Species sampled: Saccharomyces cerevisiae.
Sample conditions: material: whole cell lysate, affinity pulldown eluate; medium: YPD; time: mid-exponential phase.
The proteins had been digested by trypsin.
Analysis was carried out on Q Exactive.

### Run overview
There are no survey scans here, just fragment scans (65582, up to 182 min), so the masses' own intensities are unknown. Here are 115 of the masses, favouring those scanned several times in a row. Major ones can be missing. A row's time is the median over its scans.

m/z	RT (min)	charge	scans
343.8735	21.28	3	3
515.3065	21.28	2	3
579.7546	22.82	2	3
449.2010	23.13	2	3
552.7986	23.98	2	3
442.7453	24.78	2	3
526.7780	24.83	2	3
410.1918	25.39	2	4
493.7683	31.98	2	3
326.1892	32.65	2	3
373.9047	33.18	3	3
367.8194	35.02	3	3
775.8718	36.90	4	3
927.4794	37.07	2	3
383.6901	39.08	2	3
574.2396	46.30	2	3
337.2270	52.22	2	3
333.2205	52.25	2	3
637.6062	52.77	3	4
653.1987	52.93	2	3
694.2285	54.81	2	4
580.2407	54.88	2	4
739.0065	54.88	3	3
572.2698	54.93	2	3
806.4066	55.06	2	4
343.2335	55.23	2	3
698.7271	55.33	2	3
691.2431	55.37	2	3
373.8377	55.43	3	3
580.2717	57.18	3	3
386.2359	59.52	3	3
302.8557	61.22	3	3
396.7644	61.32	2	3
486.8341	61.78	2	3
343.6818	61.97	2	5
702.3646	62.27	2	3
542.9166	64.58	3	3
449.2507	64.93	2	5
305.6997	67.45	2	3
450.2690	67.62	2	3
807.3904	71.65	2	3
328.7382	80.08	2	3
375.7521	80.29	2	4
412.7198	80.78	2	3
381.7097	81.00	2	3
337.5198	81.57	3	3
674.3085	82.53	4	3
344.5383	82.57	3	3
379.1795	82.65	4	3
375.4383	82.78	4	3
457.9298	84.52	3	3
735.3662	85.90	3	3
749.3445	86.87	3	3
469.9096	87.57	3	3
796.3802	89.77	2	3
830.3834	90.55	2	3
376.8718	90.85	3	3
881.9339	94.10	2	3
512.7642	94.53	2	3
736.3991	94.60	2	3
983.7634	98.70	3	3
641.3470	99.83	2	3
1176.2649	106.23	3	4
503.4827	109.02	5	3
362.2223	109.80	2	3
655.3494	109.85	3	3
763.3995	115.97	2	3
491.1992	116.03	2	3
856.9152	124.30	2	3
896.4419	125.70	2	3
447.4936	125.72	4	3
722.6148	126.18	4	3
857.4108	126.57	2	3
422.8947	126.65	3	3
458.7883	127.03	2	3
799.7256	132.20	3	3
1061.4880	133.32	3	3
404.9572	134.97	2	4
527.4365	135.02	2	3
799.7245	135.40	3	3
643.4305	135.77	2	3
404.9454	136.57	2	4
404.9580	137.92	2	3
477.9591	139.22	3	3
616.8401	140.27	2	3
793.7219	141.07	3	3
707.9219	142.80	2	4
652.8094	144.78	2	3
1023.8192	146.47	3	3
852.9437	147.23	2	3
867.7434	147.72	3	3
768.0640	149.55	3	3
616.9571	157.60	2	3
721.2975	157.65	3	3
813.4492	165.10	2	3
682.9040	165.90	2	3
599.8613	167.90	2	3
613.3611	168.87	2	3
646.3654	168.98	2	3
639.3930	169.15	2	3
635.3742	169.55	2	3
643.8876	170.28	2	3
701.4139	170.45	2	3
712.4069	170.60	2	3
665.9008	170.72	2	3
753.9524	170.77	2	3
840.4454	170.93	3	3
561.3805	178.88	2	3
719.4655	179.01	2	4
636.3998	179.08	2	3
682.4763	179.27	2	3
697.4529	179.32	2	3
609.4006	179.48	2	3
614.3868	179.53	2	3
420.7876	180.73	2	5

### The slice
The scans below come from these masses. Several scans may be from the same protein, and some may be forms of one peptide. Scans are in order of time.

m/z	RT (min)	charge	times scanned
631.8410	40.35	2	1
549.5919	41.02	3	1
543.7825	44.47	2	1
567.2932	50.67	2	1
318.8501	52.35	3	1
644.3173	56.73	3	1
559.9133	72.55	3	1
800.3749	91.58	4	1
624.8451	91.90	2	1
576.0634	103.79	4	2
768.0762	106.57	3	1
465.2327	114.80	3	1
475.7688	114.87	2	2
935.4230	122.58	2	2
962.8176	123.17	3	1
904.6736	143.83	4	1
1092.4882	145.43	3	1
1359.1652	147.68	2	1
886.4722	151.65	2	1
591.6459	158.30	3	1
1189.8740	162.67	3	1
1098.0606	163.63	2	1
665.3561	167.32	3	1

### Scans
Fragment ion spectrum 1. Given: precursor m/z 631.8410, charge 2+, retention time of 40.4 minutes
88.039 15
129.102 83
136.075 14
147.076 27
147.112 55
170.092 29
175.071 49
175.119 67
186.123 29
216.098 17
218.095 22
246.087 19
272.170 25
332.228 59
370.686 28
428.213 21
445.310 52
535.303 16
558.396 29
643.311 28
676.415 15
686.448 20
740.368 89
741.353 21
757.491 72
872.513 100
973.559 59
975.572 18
Peak annotations: 147.112 -> y1, 332.228 -> y3, 445.310 -> y4, 558.396 -> y5, 686.448 -> y6, 757.491 -> y7, 872.513 -> y8, 973.559 -> y9, 175.071 -> b2, 129.102 -> y1-H2O, 535.303 -> y10-H2O²⁺, 147.076 -> a2, 186.123 -> internal-GK, 216.098 -> internal-NT, 428.213 -> internal-DAQL, 88.039 -> imm. D
Top candidate: SSNTDAQLLGKK isolated at M+1
Confidence: high
Protein: Protein ECM21 (ECM21, P38167)

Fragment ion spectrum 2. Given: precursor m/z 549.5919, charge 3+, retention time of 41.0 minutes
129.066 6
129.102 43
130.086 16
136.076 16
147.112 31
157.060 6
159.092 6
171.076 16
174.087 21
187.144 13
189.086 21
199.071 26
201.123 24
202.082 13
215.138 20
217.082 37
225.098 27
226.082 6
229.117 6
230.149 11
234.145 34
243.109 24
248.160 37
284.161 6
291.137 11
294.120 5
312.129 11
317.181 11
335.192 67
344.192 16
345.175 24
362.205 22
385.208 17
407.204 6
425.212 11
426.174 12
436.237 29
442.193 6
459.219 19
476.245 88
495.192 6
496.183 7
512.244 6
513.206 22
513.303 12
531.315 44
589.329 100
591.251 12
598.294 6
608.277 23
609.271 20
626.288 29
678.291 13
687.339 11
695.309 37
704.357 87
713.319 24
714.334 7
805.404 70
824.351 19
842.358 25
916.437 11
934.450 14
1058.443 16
Peak annotations: 147.112 -> y1, 234.145 -> y2, 362.205 -> y3, 476.245 -> y4, 589.329 -> y5, 704.357 -> y6, 805.404 -> y7, 934.450 -> y8, 202.082 -> b2, 426.174 -> b4, 513.206 -> b5, 626.288 -> b6, 713.319 -> b7, 842.358 -> b8, 1058.443 -> b10, 129.102 -> y1-H2O, 130.086 -> y1-NH3, 344.192 -> y3-H2O, 345.175 -> y3-NH3, 459.219 -> y4-NH3, 687.339 -> y6-NH3, 916.437 -> y8-H2O, 714.334 -> y13-H2O²⁺, 495.192 -> b5-H2O, 496.183 -> b5-NH3, 608.277 -> b6-H2O, 609.271 -> b6-NH3, 695.309 -> b7-H2O, 824.351 -> b8-H2O, 174.087 -> a2, 598.294 -> a6, 189.086 -> internal-SE-CO, 199.071 -> internal-SE-H2O, 201.123 -> internal-SL, 217.082 -> internal-SE, 225.098 -> internal-SH, 229.117 -> internal-DL, 243.109 -> internal-NQ, 294.120 -> internal-SSH-H2O, 312.129 -> internal-SSH, 425.212 -> internal-SHSL
Top candidate: NSSHSLSETDLNQSK
Confidence: high
Protein: Protein ECM21 (ECM21, P38167)

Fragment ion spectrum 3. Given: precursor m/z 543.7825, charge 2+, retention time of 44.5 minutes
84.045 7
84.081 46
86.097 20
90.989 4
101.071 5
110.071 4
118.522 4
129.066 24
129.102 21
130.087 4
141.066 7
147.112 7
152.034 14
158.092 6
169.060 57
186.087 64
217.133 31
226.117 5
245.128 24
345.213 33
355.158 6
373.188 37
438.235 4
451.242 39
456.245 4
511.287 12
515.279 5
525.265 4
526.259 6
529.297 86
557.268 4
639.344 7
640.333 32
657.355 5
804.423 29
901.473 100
Peak annotations: 147.112 -> y1, 345.213 -> y3, 529.297 -> y5, 657.355 -> y6, 804.423 -> y7, 901.473 -> y8, 451.242 -> y8²⁺, 186.087 -> b2, 129.102 -> y1-H2O, 130.087 -> y1-NH3, 511.287 -> y5-H2O, 639.344 -> y6-H2O, 640.333 -> y6-NH3, 169.060 -> b2-NH3, 158.092 -> a2, 217.133 -> internal-PF-CO, 226.117 -> internal-QP, 245.128 -> internal-PF, 373.188 -> internal-QPF, 557.268 -> internal-PFQPS, 84.045 -> imm. Q-NH3, 84.081 -> imm. K-NH3, 101.071 -> imm. Q
Top candidate: GQPFQPSPTK
Confidence: high
Protein: Protein ECM21 (ECM21, P38167)

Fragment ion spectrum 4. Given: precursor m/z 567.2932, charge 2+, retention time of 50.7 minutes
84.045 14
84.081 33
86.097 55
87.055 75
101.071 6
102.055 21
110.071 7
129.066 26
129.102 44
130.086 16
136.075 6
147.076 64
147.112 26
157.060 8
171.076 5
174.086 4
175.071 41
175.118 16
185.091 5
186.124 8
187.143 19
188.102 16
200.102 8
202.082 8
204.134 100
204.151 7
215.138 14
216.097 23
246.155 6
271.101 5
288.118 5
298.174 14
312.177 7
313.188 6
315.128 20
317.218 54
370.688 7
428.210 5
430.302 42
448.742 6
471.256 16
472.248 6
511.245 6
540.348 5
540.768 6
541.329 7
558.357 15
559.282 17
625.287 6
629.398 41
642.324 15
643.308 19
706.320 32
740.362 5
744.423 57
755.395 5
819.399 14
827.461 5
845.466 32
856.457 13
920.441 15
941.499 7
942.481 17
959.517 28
Peak annotations: 147.112 -> y1, 204.134 -> y2, 317.218 -> y3, 430.302 -> y4, 558.357 -> y5, 629.398 -> y6, 744.423 -> y7, 845.466 -> y8, 959.517 -> y9, 175.071 -> b2, 129.102 -> y1-H2O, 130.086 -> y1-NH3, 186.124 -> y2-H2O, 541.329 -> y5-NH3, 827.461 -> y8-H2O, 941.499 -> y9-H2O, 942.481 -> y9-NH3, 471.256 -> y9-H2O²⁺, 157.060 -> b2-H2O, 271.101 -> b3-H2O, 147.076 -> a2, 174.086 -> internal-SN-CO, 188.102 -> internal-NT-CO, 200.102 -> internal-AQ, 202.082 -> internal-SN, 216.097 -> internal-NT, 288.118 -> internal-TDA, 313.188 -> internal-AQL, 315.128 -> internal-DAQ, 428.210 -> internal-DAQL, 84.045 -> imm. Q-NH3, 84.081 -> imm. K-NH3, 86.097 -> imm. L/I, 87.055 -> imm. N, 101.071 -> imm. Q
Top candidate: SSNTDAQLLGK
Confidence: high
Protein: Protein ECM21 (ECM21, P38167)

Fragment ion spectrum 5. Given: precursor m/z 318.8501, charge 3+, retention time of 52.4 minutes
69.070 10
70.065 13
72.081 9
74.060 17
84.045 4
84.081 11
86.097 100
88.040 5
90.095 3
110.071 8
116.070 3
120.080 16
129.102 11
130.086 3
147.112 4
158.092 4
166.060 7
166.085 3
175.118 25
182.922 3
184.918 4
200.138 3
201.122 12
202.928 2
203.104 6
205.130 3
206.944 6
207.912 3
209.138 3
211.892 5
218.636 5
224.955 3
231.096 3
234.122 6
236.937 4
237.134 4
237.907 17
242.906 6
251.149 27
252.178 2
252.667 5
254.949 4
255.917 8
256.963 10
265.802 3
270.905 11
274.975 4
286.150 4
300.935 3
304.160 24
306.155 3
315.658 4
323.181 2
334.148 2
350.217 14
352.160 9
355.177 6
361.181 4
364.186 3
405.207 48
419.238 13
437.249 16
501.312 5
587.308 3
Peak annotations: 175.118 -> y1, 304.160 -> y2, 405.207 -> y3, 251.149 -> b2, 350.217 -> b3, 437.249 -> b4, 158.092 -> y1-NH3, 286.150 -> y2-H2O, 587.308 -> y5-H2O, 419.238 -> b4-H2O, 201.122 -> internal-SI, 209.138 -> internal-HV-CO, 231.096 -> internal-TE, 237.134 -> internal-HV, 72.081 -> imm. V, 74.060 -> imm. T, 84.045 -> imm. E-H2O, 86.097 -> imm. L/I, 110.071 -> imm. H
Top candidate: IHVSITER
Confidence: high
Protein: Protein ECM21 (ECM21, P38167)

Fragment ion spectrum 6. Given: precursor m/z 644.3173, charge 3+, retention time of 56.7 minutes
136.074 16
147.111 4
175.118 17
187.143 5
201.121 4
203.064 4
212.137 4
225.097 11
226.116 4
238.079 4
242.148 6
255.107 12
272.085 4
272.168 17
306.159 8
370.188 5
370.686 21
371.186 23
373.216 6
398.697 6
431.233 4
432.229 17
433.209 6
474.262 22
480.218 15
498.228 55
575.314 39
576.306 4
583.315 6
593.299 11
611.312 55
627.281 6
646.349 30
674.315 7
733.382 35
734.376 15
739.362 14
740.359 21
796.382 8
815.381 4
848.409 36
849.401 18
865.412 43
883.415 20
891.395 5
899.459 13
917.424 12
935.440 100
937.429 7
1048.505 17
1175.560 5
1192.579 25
Peak annotations: 175.118 -> y1, 272.168 -> y2, 373.216 -> y3, 474.262 -> y4, 575.314 -> y5, 646.349 -> y6, 733.382 -> y7, 848.409 -> y8, 935.440 -> y9, 1048.505 -> y10, 1192.579 -> y12, 225.097 -> b2, 498.228 -> b5, 611.312 -> b6, 306.159 -> b6²⁺, 739.362 -> b7, 370.188 -> b7²⁺, 796.382 -> b8, 398.697 -> b8²⁺, 883.415 -> b9, 917.424 -> y9-H2O, 1175.560 -> y12-NH3, 480.218 -> b5-H2O, 593.299 -> b6-H2O, 865.412 -> b9-H2O, 433.209 -> b9-H2O²⁺, 583.315 -> a6, 201.121 -> internal-SI, 203.064 -> internal-SD, 242.148 -> internal-IQ
Top candidate: HSTTAIQGSISDSATTTPR
Confidence: high
Protein: Protein ECM21 (ECM21, P38167)

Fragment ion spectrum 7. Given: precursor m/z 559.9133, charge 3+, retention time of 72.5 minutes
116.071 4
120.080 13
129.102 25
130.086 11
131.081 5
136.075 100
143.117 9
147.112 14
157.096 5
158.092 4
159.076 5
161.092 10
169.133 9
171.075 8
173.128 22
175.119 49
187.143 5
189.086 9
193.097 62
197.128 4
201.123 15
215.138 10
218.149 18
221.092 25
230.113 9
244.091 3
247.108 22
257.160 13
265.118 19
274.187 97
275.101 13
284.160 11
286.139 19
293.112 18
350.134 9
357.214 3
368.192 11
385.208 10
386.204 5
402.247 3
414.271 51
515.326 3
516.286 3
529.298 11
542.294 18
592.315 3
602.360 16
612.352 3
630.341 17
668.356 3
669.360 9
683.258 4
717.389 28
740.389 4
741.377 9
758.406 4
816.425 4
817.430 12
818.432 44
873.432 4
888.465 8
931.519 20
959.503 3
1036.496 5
Peak annotations: 147.112 -> y1, 218.149 -> y2, 414.271 -> y4, 529.298 -> y5, 630.341 -> y6, 758.406 -> y7, 873.432 -> y8, 1036.496 -> y9, 221.092 -> b2, 350.134 -> b3, 129.102 -> y1-H2O, 130.086 -> y1-NH3, 201.123 -> y2-NH3, 740.389 -> y7-H2O, 741.377 -> y7-NH3, 193.097 -> a2, 136.075 -> imm. Y
Top candidate: GYEYEYDQTDPVAK
Confidence: high
Protein: Protein ECM21 (ECM21, P38167)

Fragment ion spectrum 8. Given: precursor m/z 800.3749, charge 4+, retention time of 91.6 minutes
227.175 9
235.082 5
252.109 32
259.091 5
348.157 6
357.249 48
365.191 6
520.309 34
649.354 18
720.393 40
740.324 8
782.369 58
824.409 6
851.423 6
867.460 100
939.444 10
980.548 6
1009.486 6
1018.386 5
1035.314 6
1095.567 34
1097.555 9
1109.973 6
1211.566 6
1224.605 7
Peak annotations: 357.249 -> y3, 520.309 -> y4, 649.354 -> y5, 720.393 -> y6, 867.460 -> y7, 980.548 -> y8, 1095.567 -> y9, 1224.605 -> y10, 252.109 -> b2, 365.191 -> b3, 1109.973 -> b19²⁺, 740.324 -> b19³⁺, 235.082 -> b2-NH3, 259.091 -> internal-EE, 348.157 -> internal-FAE
Top candidate: NHLHM[Oxidation]SSHQLKNEESGEEDIFAEYPIK
Confidence: fairly high
Protein: Protein ECM21 (ECM21, P38167)

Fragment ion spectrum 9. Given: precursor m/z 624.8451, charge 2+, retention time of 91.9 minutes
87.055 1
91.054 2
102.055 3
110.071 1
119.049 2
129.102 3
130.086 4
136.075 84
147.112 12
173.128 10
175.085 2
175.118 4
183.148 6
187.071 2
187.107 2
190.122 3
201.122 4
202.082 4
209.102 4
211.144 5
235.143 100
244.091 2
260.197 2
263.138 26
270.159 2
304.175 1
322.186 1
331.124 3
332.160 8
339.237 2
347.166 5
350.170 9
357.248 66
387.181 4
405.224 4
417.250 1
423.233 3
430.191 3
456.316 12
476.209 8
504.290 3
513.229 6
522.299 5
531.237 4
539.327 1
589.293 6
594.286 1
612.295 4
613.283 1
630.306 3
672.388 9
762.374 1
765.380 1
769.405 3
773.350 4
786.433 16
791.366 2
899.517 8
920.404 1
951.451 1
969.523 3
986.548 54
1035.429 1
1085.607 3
Peak annotations: 147.112 -> y1, 260.197 -> y2, 357.248 -> y3, 456.316 -> y4, 672.388 -> y6, 786.433 -> y7, 899.517 -> y8, 986.548 -> y9, 1085.607 -> y10, 263.138 -> b2, 350.170 -> b3, 129.102 -> y1-H2O, 130.086 -> y1-NH3, 339.237 -> y3-H2O, 769.405 -> y7-NH3, 969.523 -> y9-NH3, 332.160 -> b3-H2O, 235.143 -> a2, 173.128 -> internal-SL-CO, 183.148 -> internal-PI-CO, 187.107 -> internal-VS, 201.122 -> internal-SL, 202.082 -> internal-NS, 211.144 -> internal-PI, 331.124 -> internal-NSE, 430.191 -> internal-NSEV, 87.055 -> imm. N, 102.055 -> imm. E, 136.075 -> imm. Y
Top candidate: YVSLNSEVPIK
Confidence: high
Protein: Protein ECM21 (ECM21, P38167)

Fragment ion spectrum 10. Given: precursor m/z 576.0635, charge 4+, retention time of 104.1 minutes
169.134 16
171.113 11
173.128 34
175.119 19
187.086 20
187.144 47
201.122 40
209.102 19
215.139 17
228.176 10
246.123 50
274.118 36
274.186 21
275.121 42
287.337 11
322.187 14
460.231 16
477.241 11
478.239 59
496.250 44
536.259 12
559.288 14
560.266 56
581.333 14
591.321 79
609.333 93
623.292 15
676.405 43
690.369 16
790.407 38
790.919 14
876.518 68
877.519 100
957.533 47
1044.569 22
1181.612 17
Peak annotations: 690.369 -> y6, 957.533 -> y9, 1044.569 -> y10, 1181.612 -> y11, 591.321 -> y11²⁺, 790.407 -> y16²⁺, 209.102 -> b2, 322.187 -> b3, 496.250 -> b5, 609.333 -> b6, 559.288 -> y5-H2O, 560.266 -> y5-NH3, 478.239 -> b5-H2O, 171.113 -> internal-LG, 173.128 -> internal-LS-CO, 201.122 -> internal-LS
Top candidate: HALSSLLGGANVHSPAVLNNTTK
Confidence: fairly high
Protein: Protein ECM21 (ECM21, P38167)

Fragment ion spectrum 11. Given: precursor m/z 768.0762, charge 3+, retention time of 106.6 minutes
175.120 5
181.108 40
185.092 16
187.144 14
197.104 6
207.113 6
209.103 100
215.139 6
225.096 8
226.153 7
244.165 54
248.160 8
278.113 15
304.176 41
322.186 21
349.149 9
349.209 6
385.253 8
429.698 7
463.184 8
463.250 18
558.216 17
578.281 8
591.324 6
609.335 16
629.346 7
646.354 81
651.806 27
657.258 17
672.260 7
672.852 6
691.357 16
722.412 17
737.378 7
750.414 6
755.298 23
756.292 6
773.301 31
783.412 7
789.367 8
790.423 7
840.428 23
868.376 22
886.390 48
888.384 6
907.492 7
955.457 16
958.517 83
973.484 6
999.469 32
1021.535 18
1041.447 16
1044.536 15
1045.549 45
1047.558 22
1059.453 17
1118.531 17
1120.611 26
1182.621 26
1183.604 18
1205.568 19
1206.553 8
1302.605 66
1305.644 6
Compared with scan 10, the neutral mass is about 0.98 Da heavier. Shared peaks include that scan's b2, b3 and b6. Moved by the same mass: scan 10's y6 to 691.357, y9 to 958.517, y10 to 1045.549.
Peak annotations: 248.160 -> y2, 349.209 -> y3, 463.250 -> y4, 578.281 -> y5, 691.357 -> y6, 790.423 -> y7, 958.517 -> y9, 1045.549 -> y10, 1182.621 -> y11, 1047.558 -> y21²⁺, 209.103 -> b2, 322.186 -> b3, 609.335 -> b6, 722.412 -> b7, 907.492 -> b10, 1021.535 -> b11, 1120.611 -> b12, 629.346 -> b13²⁺, 672.852 -> b14²⁺, 304.176 -> b3-H2O, 591.324 -> b6-H2O, 181.108 -> a2, 185.092 -> internal-SP, 197.104 -> internal-HS-CO, 225.096 -> internal-HS
Top candidate: HALSSLLGGANVHSPAVLN[Deamidated]NTTK
Confidence: fairly high
Protein: Protein ECM21 (ECM21, P38167)

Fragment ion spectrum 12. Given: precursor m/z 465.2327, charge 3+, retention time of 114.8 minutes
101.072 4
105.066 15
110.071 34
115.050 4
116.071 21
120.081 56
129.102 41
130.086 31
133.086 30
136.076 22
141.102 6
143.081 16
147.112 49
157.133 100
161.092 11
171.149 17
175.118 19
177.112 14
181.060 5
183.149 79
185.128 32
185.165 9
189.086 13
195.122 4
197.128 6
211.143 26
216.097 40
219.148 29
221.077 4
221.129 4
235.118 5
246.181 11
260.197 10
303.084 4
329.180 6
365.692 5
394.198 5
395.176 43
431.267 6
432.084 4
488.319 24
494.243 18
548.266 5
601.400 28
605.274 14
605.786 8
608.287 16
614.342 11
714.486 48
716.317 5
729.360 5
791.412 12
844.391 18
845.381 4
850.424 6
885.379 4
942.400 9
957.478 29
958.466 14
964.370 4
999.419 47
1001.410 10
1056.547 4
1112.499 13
Peak annotations: 147.112 -> y1, 246.181 -> y2, 395.176 -> y3, 494.243 -> y4, 608.287 -> y5, 850.424 -> y6, 999.419 -> y7, 1112.499 -> y8, 605.274 -> y9²⁺, 185.128 -> b2, 129.102 -> y1-H2O, 130.086 -> y1-NH3, 157.133 -> a2, 716.317 -> internal-PIC[Methylthio]K[GG]N
Top candidate: LAPIC[Methylthio]K[GG]NVC[Methylthio]VK
Confidence: fairly high
Protein: Protein ECM21 (ECM21, P38167)

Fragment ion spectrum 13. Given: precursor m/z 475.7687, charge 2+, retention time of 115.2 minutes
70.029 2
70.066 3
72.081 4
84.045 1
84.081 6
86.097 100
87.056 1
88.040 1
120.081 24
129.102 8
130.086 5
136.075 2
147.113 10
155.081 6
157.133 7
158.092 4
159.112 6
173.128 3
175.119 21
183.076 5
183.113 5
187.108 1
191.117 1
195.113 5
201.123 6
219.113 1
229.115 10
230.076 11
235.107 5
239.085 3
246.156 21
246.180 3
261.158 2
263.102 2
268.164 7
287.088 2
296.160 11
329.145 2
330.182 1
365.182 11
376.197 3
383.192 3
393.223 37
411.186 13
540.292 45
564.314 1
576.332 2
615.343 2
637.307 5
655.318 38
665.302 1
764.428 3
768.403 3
Peak annotations: 175.119 -> y1, 564.314 -> y4, 764.428 -> y6, 187.108 -> b2, 158.092 -> y1-NH3, 159.112 -> a2, 72.081 -> imm. V, 84.045 -> imm. E-H2O, 86.097 -> imm. L/I, 120.081 -> imm. F
Top candidate: SVSLFEIR
Confidence: medium
Protein: Protein ECM21 (ECM21, P38167), if the peptide is right

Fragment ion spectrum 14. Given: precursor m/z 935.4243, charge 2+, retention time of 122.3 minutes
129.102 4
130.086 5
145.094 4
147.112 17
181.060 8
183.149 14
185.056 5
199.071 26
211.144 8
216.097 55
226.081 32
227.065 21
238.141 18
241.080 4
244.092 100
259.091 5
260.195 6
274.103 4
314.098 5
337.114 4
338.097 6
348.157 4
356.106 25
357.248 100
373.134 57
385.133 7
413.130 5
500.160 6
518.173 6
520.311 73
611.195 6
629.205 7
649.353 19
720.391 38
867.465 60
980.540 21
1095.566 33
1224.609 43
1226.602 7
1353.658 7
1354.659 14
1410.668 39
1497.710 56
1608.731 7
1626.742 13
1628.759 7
Relative to scan 8, this peptide measures about 1328.64 Da lighter. Shared peaks include that scan's y3, y4, y5, y6, y7, y8, y9 and y10.
Peak annotations: 147.112 -> y1, 260.195 -> y2, 357.248 -> y3, 520.311 -> y4, 649.353 -> y5, 720.391 -> y6, 867.465 -> y7, 980.540 -> y8, 1095.566 -> y9, 1224.609 -> y10, 1353.658 -> y11, 1410.668 -> y12, 1497.710 -> y13, 1626.742 -> y14, 244.092 -> b2, 373.134 -> b3, 129.102 -> y1-H2O, 130.086 -> y1-NH3, 1608.731 -> y14-H2O, 226.081 -> b2-H2O, 227.065 -> b2-NH3, 356.106 -> b3-NH3, 500.160 -> b5-NH3, 629.205 -> b6-NH3, 216.097 -> a2, 183.149 -> internal-PI-CO, 211.144 -> internal-PI, 241.080 -> internal-EE-H2O, 259.091 -> internal-EE, 274.103 -> internal-ESG, 348.157 -> internal-FAE
Top candidate: NEESGEEDIFAEYPIK
Confidence: high
Protein: Protein ECM21 (ECM21, P38167)

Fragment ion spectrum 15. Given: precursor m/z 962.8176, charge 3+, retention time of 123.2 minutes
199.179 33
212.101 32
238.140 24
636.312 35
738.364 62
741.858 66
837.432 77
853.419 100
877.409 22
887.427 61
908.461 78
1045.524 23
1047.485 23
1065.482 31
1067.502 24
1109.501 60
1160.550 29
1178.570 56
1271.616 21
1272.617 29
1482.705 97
Peak annotations: 738.364 -> y7, 837.432 -> y8, 908.461 -> y9, 1045.524 -> y10, 1271.616 -> y12, 636.312 -> y12²⁺, 1482.705 -> y14, 741.858 -> y14²⁺, 887.427 -> y25³⁺, 199.179 -> a2, 212.101 -> internal-PN, 1272.617 -> y12 isotope
Top candidate: IIPPYGIDAYTSIPNPEHAVANGPSHR
Confidence: low
Protein: Protein ECM21 (ECM21, P38167), if the peptide is right

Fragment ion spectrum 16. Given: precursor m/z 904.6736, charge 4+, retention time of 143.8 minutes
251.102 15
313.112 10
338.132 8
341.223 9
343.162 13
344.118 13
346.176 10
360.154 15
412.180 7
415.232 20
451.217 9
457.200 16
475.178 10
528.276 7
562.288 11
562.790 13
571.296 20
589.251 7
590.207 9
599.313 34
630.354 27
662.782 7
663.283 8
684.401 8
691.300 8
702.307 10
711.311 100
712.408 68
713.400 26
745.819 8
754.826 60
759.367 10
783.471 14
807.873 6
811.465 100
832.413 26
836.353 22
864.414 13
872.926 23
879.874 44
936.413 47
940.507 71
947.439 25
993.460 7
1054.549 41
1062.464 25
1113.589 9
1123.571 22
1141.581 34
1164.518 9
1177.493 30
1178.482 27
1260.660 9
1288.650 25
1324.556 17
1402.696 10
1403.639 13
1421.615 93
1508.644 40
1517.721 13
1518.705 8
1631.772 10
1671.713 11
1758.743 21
Peak annotations: 415.232 -> y4, 630.354 -> y6, 832.413 -> y8, 947.439 -> y9, 1062.464 -> y10, 1177.493 -> y11, 589.251 -> y11²⁺, 1324.556 -> y12, 662.782 -> y12²⁺, 1421.615 -> y13, 711.311 -> y13²⁺, 1508.644 -> y14, 754.826 -> y14²⁺, 1671.713 -> y15, 836.353 -> y15²⁺, 1758.743 -> y16, 879.874 -> y16²⁺, 936.413 -> y17²⁺, 1164.518 -> y21²⁺, 599.313 -> b5, 811.465 -> b7, 940.507 -> b8, 1054.549 -> b9, 1141.581 -> b10, 571.296 -> b10²⁺, 1288.650 -> b11, 1402.696 -> b12, 1517.721 -> b13, 759.367 -> b13²⁺, 1631.772 -> b14, 872.926 -> b15²⁺, 702.307 -> y13-H2O²⁺, 745.819 -> y14-H2O²⁺, 1123.571 -> b10-H2O, 562.288 -> b10-H2O²⁺, 807.873 -> b14-NH3²⁺, 864.414 -> b15-NH3²⁺, 783.471 -> a7, 1113.589 -> a10, 1260.660 -> a11, 251.102 -> internal-SY, 338.132 -> internal-SYS, 343.162 -> internal-VEN, 344.118 -> internal-NDN, 360.154 -> internal-PFD, 451.217 -> internal-LSYS, 457.200 -> internal-NDNL, 475.178 -> internal-PFDD, 528.276 -> internal-LREE, 590.207 -> internal-PFDDD, 562.790 -> b10-H2O²⁺ isotope, 663.283 -> y12²⁺ isotope
Top candidate: ALREEIVENSFNDNLLSYSPFDDDSDSKGNPK
Confidence: high
Protein: Protein ECM21 (ECM21, P38167)

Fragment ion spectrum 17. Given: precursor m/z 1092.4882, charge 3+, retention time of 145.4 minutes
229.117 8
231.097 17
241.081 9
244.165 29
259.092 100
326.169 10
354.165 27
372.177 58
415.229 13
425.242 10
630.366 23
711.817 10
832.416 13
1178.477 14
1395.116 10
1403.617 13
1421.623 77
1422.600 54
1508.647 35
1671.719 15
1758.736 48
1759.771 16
Against scan 16, this peptide measures about 340.22 Da lighter. Shared peaks include scan 16's y4, y8, y13, y14, y15 and y16. Shifted by that mass: scan 16's b5 to 259.092 (b2 here).
Peak annotations: 244.165 -> y2, 415.229 -> y4, 832.416 -> y8, 1421.623 -> y13, 1508.647 -> y14, 1671.719 -> y15, 1758.736 -> y16, 259.092 -> b2, 372.177 -> b3, 1403.617 -> y13-H2O, 241.081 -> b2-H2O, 354.165 -> b3-H2O, 1422.600 -> b25-NH3²⁺, 231.097 -> a2, 229.117 -> internal-VE
Top candidate: EEIVENSFNDNLLSYSPFDDDSDSKGNPK
Confidence: fairly high
Protein: Protein ECM21 (ECM21, P38167)

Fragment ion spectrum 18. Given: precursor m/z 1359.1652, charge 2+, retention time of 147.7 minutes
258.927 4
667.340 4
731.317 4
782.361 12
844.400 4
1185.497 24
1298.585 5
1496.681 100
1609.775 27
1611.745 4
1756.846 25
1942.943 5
Peak annotations: 667.340 -> y5, 782.361 -> y6, 1185.497 -> y10, 1298.585 -> y11, 1496.681 -> y13, 1609.775 -> y14, 1756.846 -> y15, 1942.943 -> y17, 844.400 -> b9-H2O
Top candidate: ISISTSGESVFLPTISSNDDEYLSR
Confidence: fairly high
Protein: Protein ECM21 (ECM21, P38167)

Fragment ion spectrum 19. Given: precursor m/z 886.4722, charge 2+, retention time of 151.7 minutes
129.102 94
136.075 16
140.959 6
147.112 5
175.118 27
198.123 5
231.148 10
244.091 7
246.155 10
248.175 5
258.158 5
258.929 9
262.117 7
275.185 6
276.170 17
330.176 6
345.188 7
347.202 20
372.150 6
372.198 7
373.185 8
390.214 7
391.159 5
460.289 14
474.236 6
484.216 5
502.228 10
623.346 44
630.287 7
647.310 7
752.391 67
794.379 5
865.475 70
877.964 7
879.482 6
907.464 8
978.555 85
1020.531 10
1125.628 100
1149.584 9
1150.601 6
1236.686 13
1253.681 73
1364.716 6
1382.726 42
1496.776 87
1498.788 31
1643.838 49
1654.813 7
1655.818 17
Peak annotations: 175.118 -> y1, 246.155 -> y2, 347.202 -> y3, 460.289 -> y4, 623.346 -> y5, 752.391 -> y6, 865.475 -> y7, 978.555 -> y8, 1125.628 -> y9, 1253.681 -> y10, 1382.726 -> y11, 1496.776 -> y12, 1643.838 -> y13, 276.170 -> b2, 390.214 -> b3, 647.310 -> b5, 794.379 -> b6, 907.464 -> b7, 1149.584 -> b9, 330.176 -> y3-NH3, 1364.716 -> y11-H2O, 258.158 -> b2-H2O, 372.198 -> b3-H2O, 373.185 -> b3-NH3, 502.228 -> b4-NH3, 630.287 -> b5-NH3, 248.175 -> a2, 877.964 -> prec-NH3²⁺, 244.091 -> internal-NE, 262.117 -> internal-FN, 372.150 -> internal-NEQ, 391.159 -> internal-FNE, 136.075 -> imm. Y
Top candidate: KFNEQFLIEYLTAR
Confidence: high
Protein: Protein ECM21 (ECM21, P38167)

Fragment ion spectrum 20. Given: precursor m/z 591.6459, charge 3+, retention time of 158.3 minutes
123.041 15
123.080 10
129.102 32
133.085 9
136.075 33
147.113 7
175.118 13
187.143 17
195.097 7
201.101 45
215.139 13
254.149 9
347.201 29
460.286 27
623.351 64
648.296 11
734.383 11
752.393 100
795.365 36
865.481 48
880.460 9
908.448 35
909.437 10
Compared with scan 19, this peptide measures about 0.99 Da heavier. Shared peaks include that scan's y1, y3, y4, y5, y6 and y7. Shifted by that mass: that scan's b5 to 648.296, b6 to 795.365, b7 to 908.448.
Peak annotations: 175.118 -> y1, 347.201 -> y3, 460.286 -> y4, 623.351 -> y5, 752.393 -> y6, 865.481 -> y7, 648.296 -> b5, 795.365 -> b6, 908.448 -> b7, 734.383 -> y6-H2O, 187.143 -> internal-LT-CO, 215.139 -> internal-LT, 136.075 -> imm. Y
Top candidate: KFN[Deamidated]EQFLIEYLTAR
Confidence: medium
Alternative assignments: KFNEQ[Deamidated]FLIEYLTAR (very low)
Too few site-determining ions to place the modification firmly.
Protein: Protein ECM21 (ECM21, P38167)

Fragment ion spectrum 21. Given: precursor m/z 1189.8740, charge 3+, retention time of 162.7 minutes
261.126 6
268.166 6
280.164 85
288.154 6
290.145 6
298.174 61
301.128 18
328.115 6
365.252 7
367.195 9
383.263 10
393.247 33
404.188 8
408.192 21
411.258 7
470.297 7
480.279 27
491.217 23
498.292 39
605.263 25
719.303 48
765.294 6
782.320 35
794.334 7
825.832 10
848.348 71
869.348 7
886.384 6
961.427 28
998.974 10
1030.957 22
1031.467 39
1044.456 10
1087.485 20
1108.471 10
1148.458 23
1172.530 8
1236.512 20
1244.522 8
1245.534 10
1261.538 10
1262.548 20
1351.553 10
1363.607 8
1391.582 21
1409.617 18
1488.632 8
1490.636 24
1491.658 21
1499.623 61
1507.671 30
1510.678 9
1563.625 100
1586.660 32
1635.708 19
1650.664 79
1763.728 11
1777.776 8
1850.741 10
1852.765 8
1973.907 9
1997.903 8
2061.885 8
Peak annotations: 290.145 -> y2, 404.188 -> y3, 491.217 -> y4, 605.263 -> y5, 719.303 -> y6, 848.348 -> y7, 961.427 -> y8, 1108.471 -> y9, 1236.512 -> y10, 1351.553 -> y11, 1563.625 -> y13, 782.320 -> y13²⁺, 1650.664 -> y14, 825.832 -> y14²⁺, 1763.728 -> y15, 1850.741 -> y16, 1030.957 -> y18²⁺, 301.128 -> b2, 886.384 -> b7, 1148.458 -> b9, 1261.538 -> b10, 1507.671 -> b12, 1172.530 -> y10-CH4SO, 1499.623 -> y13-CH4SO, 1586.660 -> y14-CH4SO, 869.348 -> b7-NH3, 1244.522 -> b10-NH3, 1391.582 -> b11-NH3, 1490.636 -> b12-NH3, 261.126 -> internal-M[Oxidation]I, 280.164 -> internal-PLS-H2O, 288.154 -> internal-SIS, 298.174 -> internal-PLS, 411.258 -> internal-PLSI, 498.292 -> internal-PLSIS, 1031.467 -> y18²⁺ isotope, 1245.534 -> b10-NH3 isotope
Top candidate: WNLNDENFDLFVPLSISPDDQM[Oxidation]IENNSNDR
Confidence: high
Protein: Protein ECM21 (ECM21, P38167)

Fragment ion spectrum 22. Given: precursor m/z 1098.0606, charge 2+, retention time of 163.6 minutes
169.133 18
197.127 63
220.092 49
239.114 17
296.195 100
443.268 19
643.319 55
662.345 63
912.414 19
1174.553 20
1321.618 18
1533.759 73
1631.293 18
Peak annotations: 220.092 -> y2, 662.345 -> y6, 239.114 -> b2, 643.319 -> b5, 912.414 -> b8, 1174.553 -> b10, 1321.618 -> b11, 1533.759 -> b13, 169.133 -> internal-VP-CO, 197.127 -> internal-VP, 296.195 -> internal-VPV
Top candidate: THLYQPGDYVFLVPVVFSN
Confidence: fairly high
Protein: Protein ECM21 (ECM21, P38167)

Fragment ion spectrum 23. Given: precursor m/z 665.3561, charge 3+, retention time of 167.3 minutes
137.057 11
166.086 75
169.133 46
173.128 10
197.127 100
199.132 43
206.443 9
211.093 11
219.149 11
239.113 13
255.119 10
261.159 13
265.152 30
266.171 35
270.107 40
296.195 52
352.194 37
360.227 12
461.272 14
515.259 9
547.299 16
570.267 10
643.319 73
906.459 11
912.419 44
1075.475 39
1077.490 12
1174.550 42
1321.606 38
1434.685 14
Against scan 22, the neutral mass is about 201.06 Da lighter. The peaks in common include scan 22's b2, b5, b8, b10 and b11.
Peak annotations: 166.086 -> y1, 265.152 -> y2, 461.272 -> y4, 239.113 -> b2, 352.194 -> b3, 515.259 -> b4, 643.319 -> b5, 912.419 -> b8, 1075.475 -> b9, 1174.550 -> b10, 1321.606 -> b11, 1434.685 -> b12, 906.459 -> b16-NH3²⁺, 169.133 -> internal-VP-CO, 197.127 -> internal-VP, 261.159 -> internal-FL, 270.107 -> internal-PGD, 296.195 -> internal-VPV, 360.227 -> internal-VFL
Top candidate: THLYQPGDYVFLVPVVF
Confidence: fairly high
Protein: Protein ECM21 (ECM21, P38167)

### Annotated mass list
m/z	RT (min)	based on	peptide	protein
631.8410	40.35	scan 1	SSNTDAQLLGKK isolated at M+1	ECM21
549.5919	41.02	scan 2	NSSHSLSETDLNQSK	ECM21
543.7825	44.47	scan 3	GQPFQPSPTK	ECM21
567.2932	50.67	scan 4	SSNTDAQLLGK	ECM21
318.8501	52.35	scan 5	IHVSITER	ECM21
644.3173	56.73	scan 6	HSTTAIQGSISDSATTTPR	ECM21
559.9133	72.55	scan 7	GYEYEYDQTDPVAK	ECM21
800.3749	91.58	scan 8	NHLHM[Oxidation]SSHQLKNEESGEEDIFAEYPIK	ECM21
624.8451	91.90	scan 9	YVSLNSEVPIK	ECM21
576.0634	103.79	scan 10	HALSSLLGGANVHSPAVLNNTTK	ECM21
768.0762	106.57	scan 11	HALSSLLGGANVHSPAVLN[Deamidated]NTTK	ECM21
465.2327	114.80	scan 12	LAPIC[Methylthio]K[GG]NVC[Methylthio]VK	ECM21
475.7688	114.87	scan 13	SVSLFEIR (uncertain)	ECM21, if the peptide is right
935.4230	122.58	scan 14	NEESGEEDIFAEYPIK	ECM21
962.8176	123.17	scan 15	IIPPYGIDAYTSIPNPEHAVANGPSHR (uncertain)	ECM21, if the peptide is right
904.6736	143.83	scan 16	ALREEIVENSFNDNLLSYSPFDDDSDSKGNPK	ECM21
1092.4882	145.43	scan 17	EEIVENSFNDNLLSYSPFDDDSDSKGNPK	ECM21
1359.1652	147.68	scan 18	ISISTSGESVFLPTISSNDDEYLSR	ECM21
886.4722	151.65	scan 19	KFNEQFLIEYLTAR	ECM21
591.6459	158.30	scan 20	KFN[Deamidated]EQFLIEYLTAR (site uncertain)	ECM21
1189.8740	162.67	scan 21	WNLNDENFDLFVPLSISPDDQM[Oxidation]IENNSNDR	ECM21
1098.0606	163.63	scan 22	THLYQPGDYVFLVPVVFSN	ECM21
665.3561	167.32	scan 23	THLYQPGDYVFLVPVVF	ECM21

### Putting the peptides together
- Scans 1, 2, 3, 4, 5, 6, 7, 8, 9, 10, 11, 12, 14, 16, 17, 18, 19, 20, 21, 22 and 23: 19 peptides of Protein ECM21 (ECM21, P38167). These scans cover residues 12-36, 52-74, 84-95, 107-125, 191-204, 220-244, 375-404, 438-456, 536-562, 599-609, 612-622, 624-631, 638-651 and 685-716 of its 1117 residues. Scans 13 and 15 may belong here too.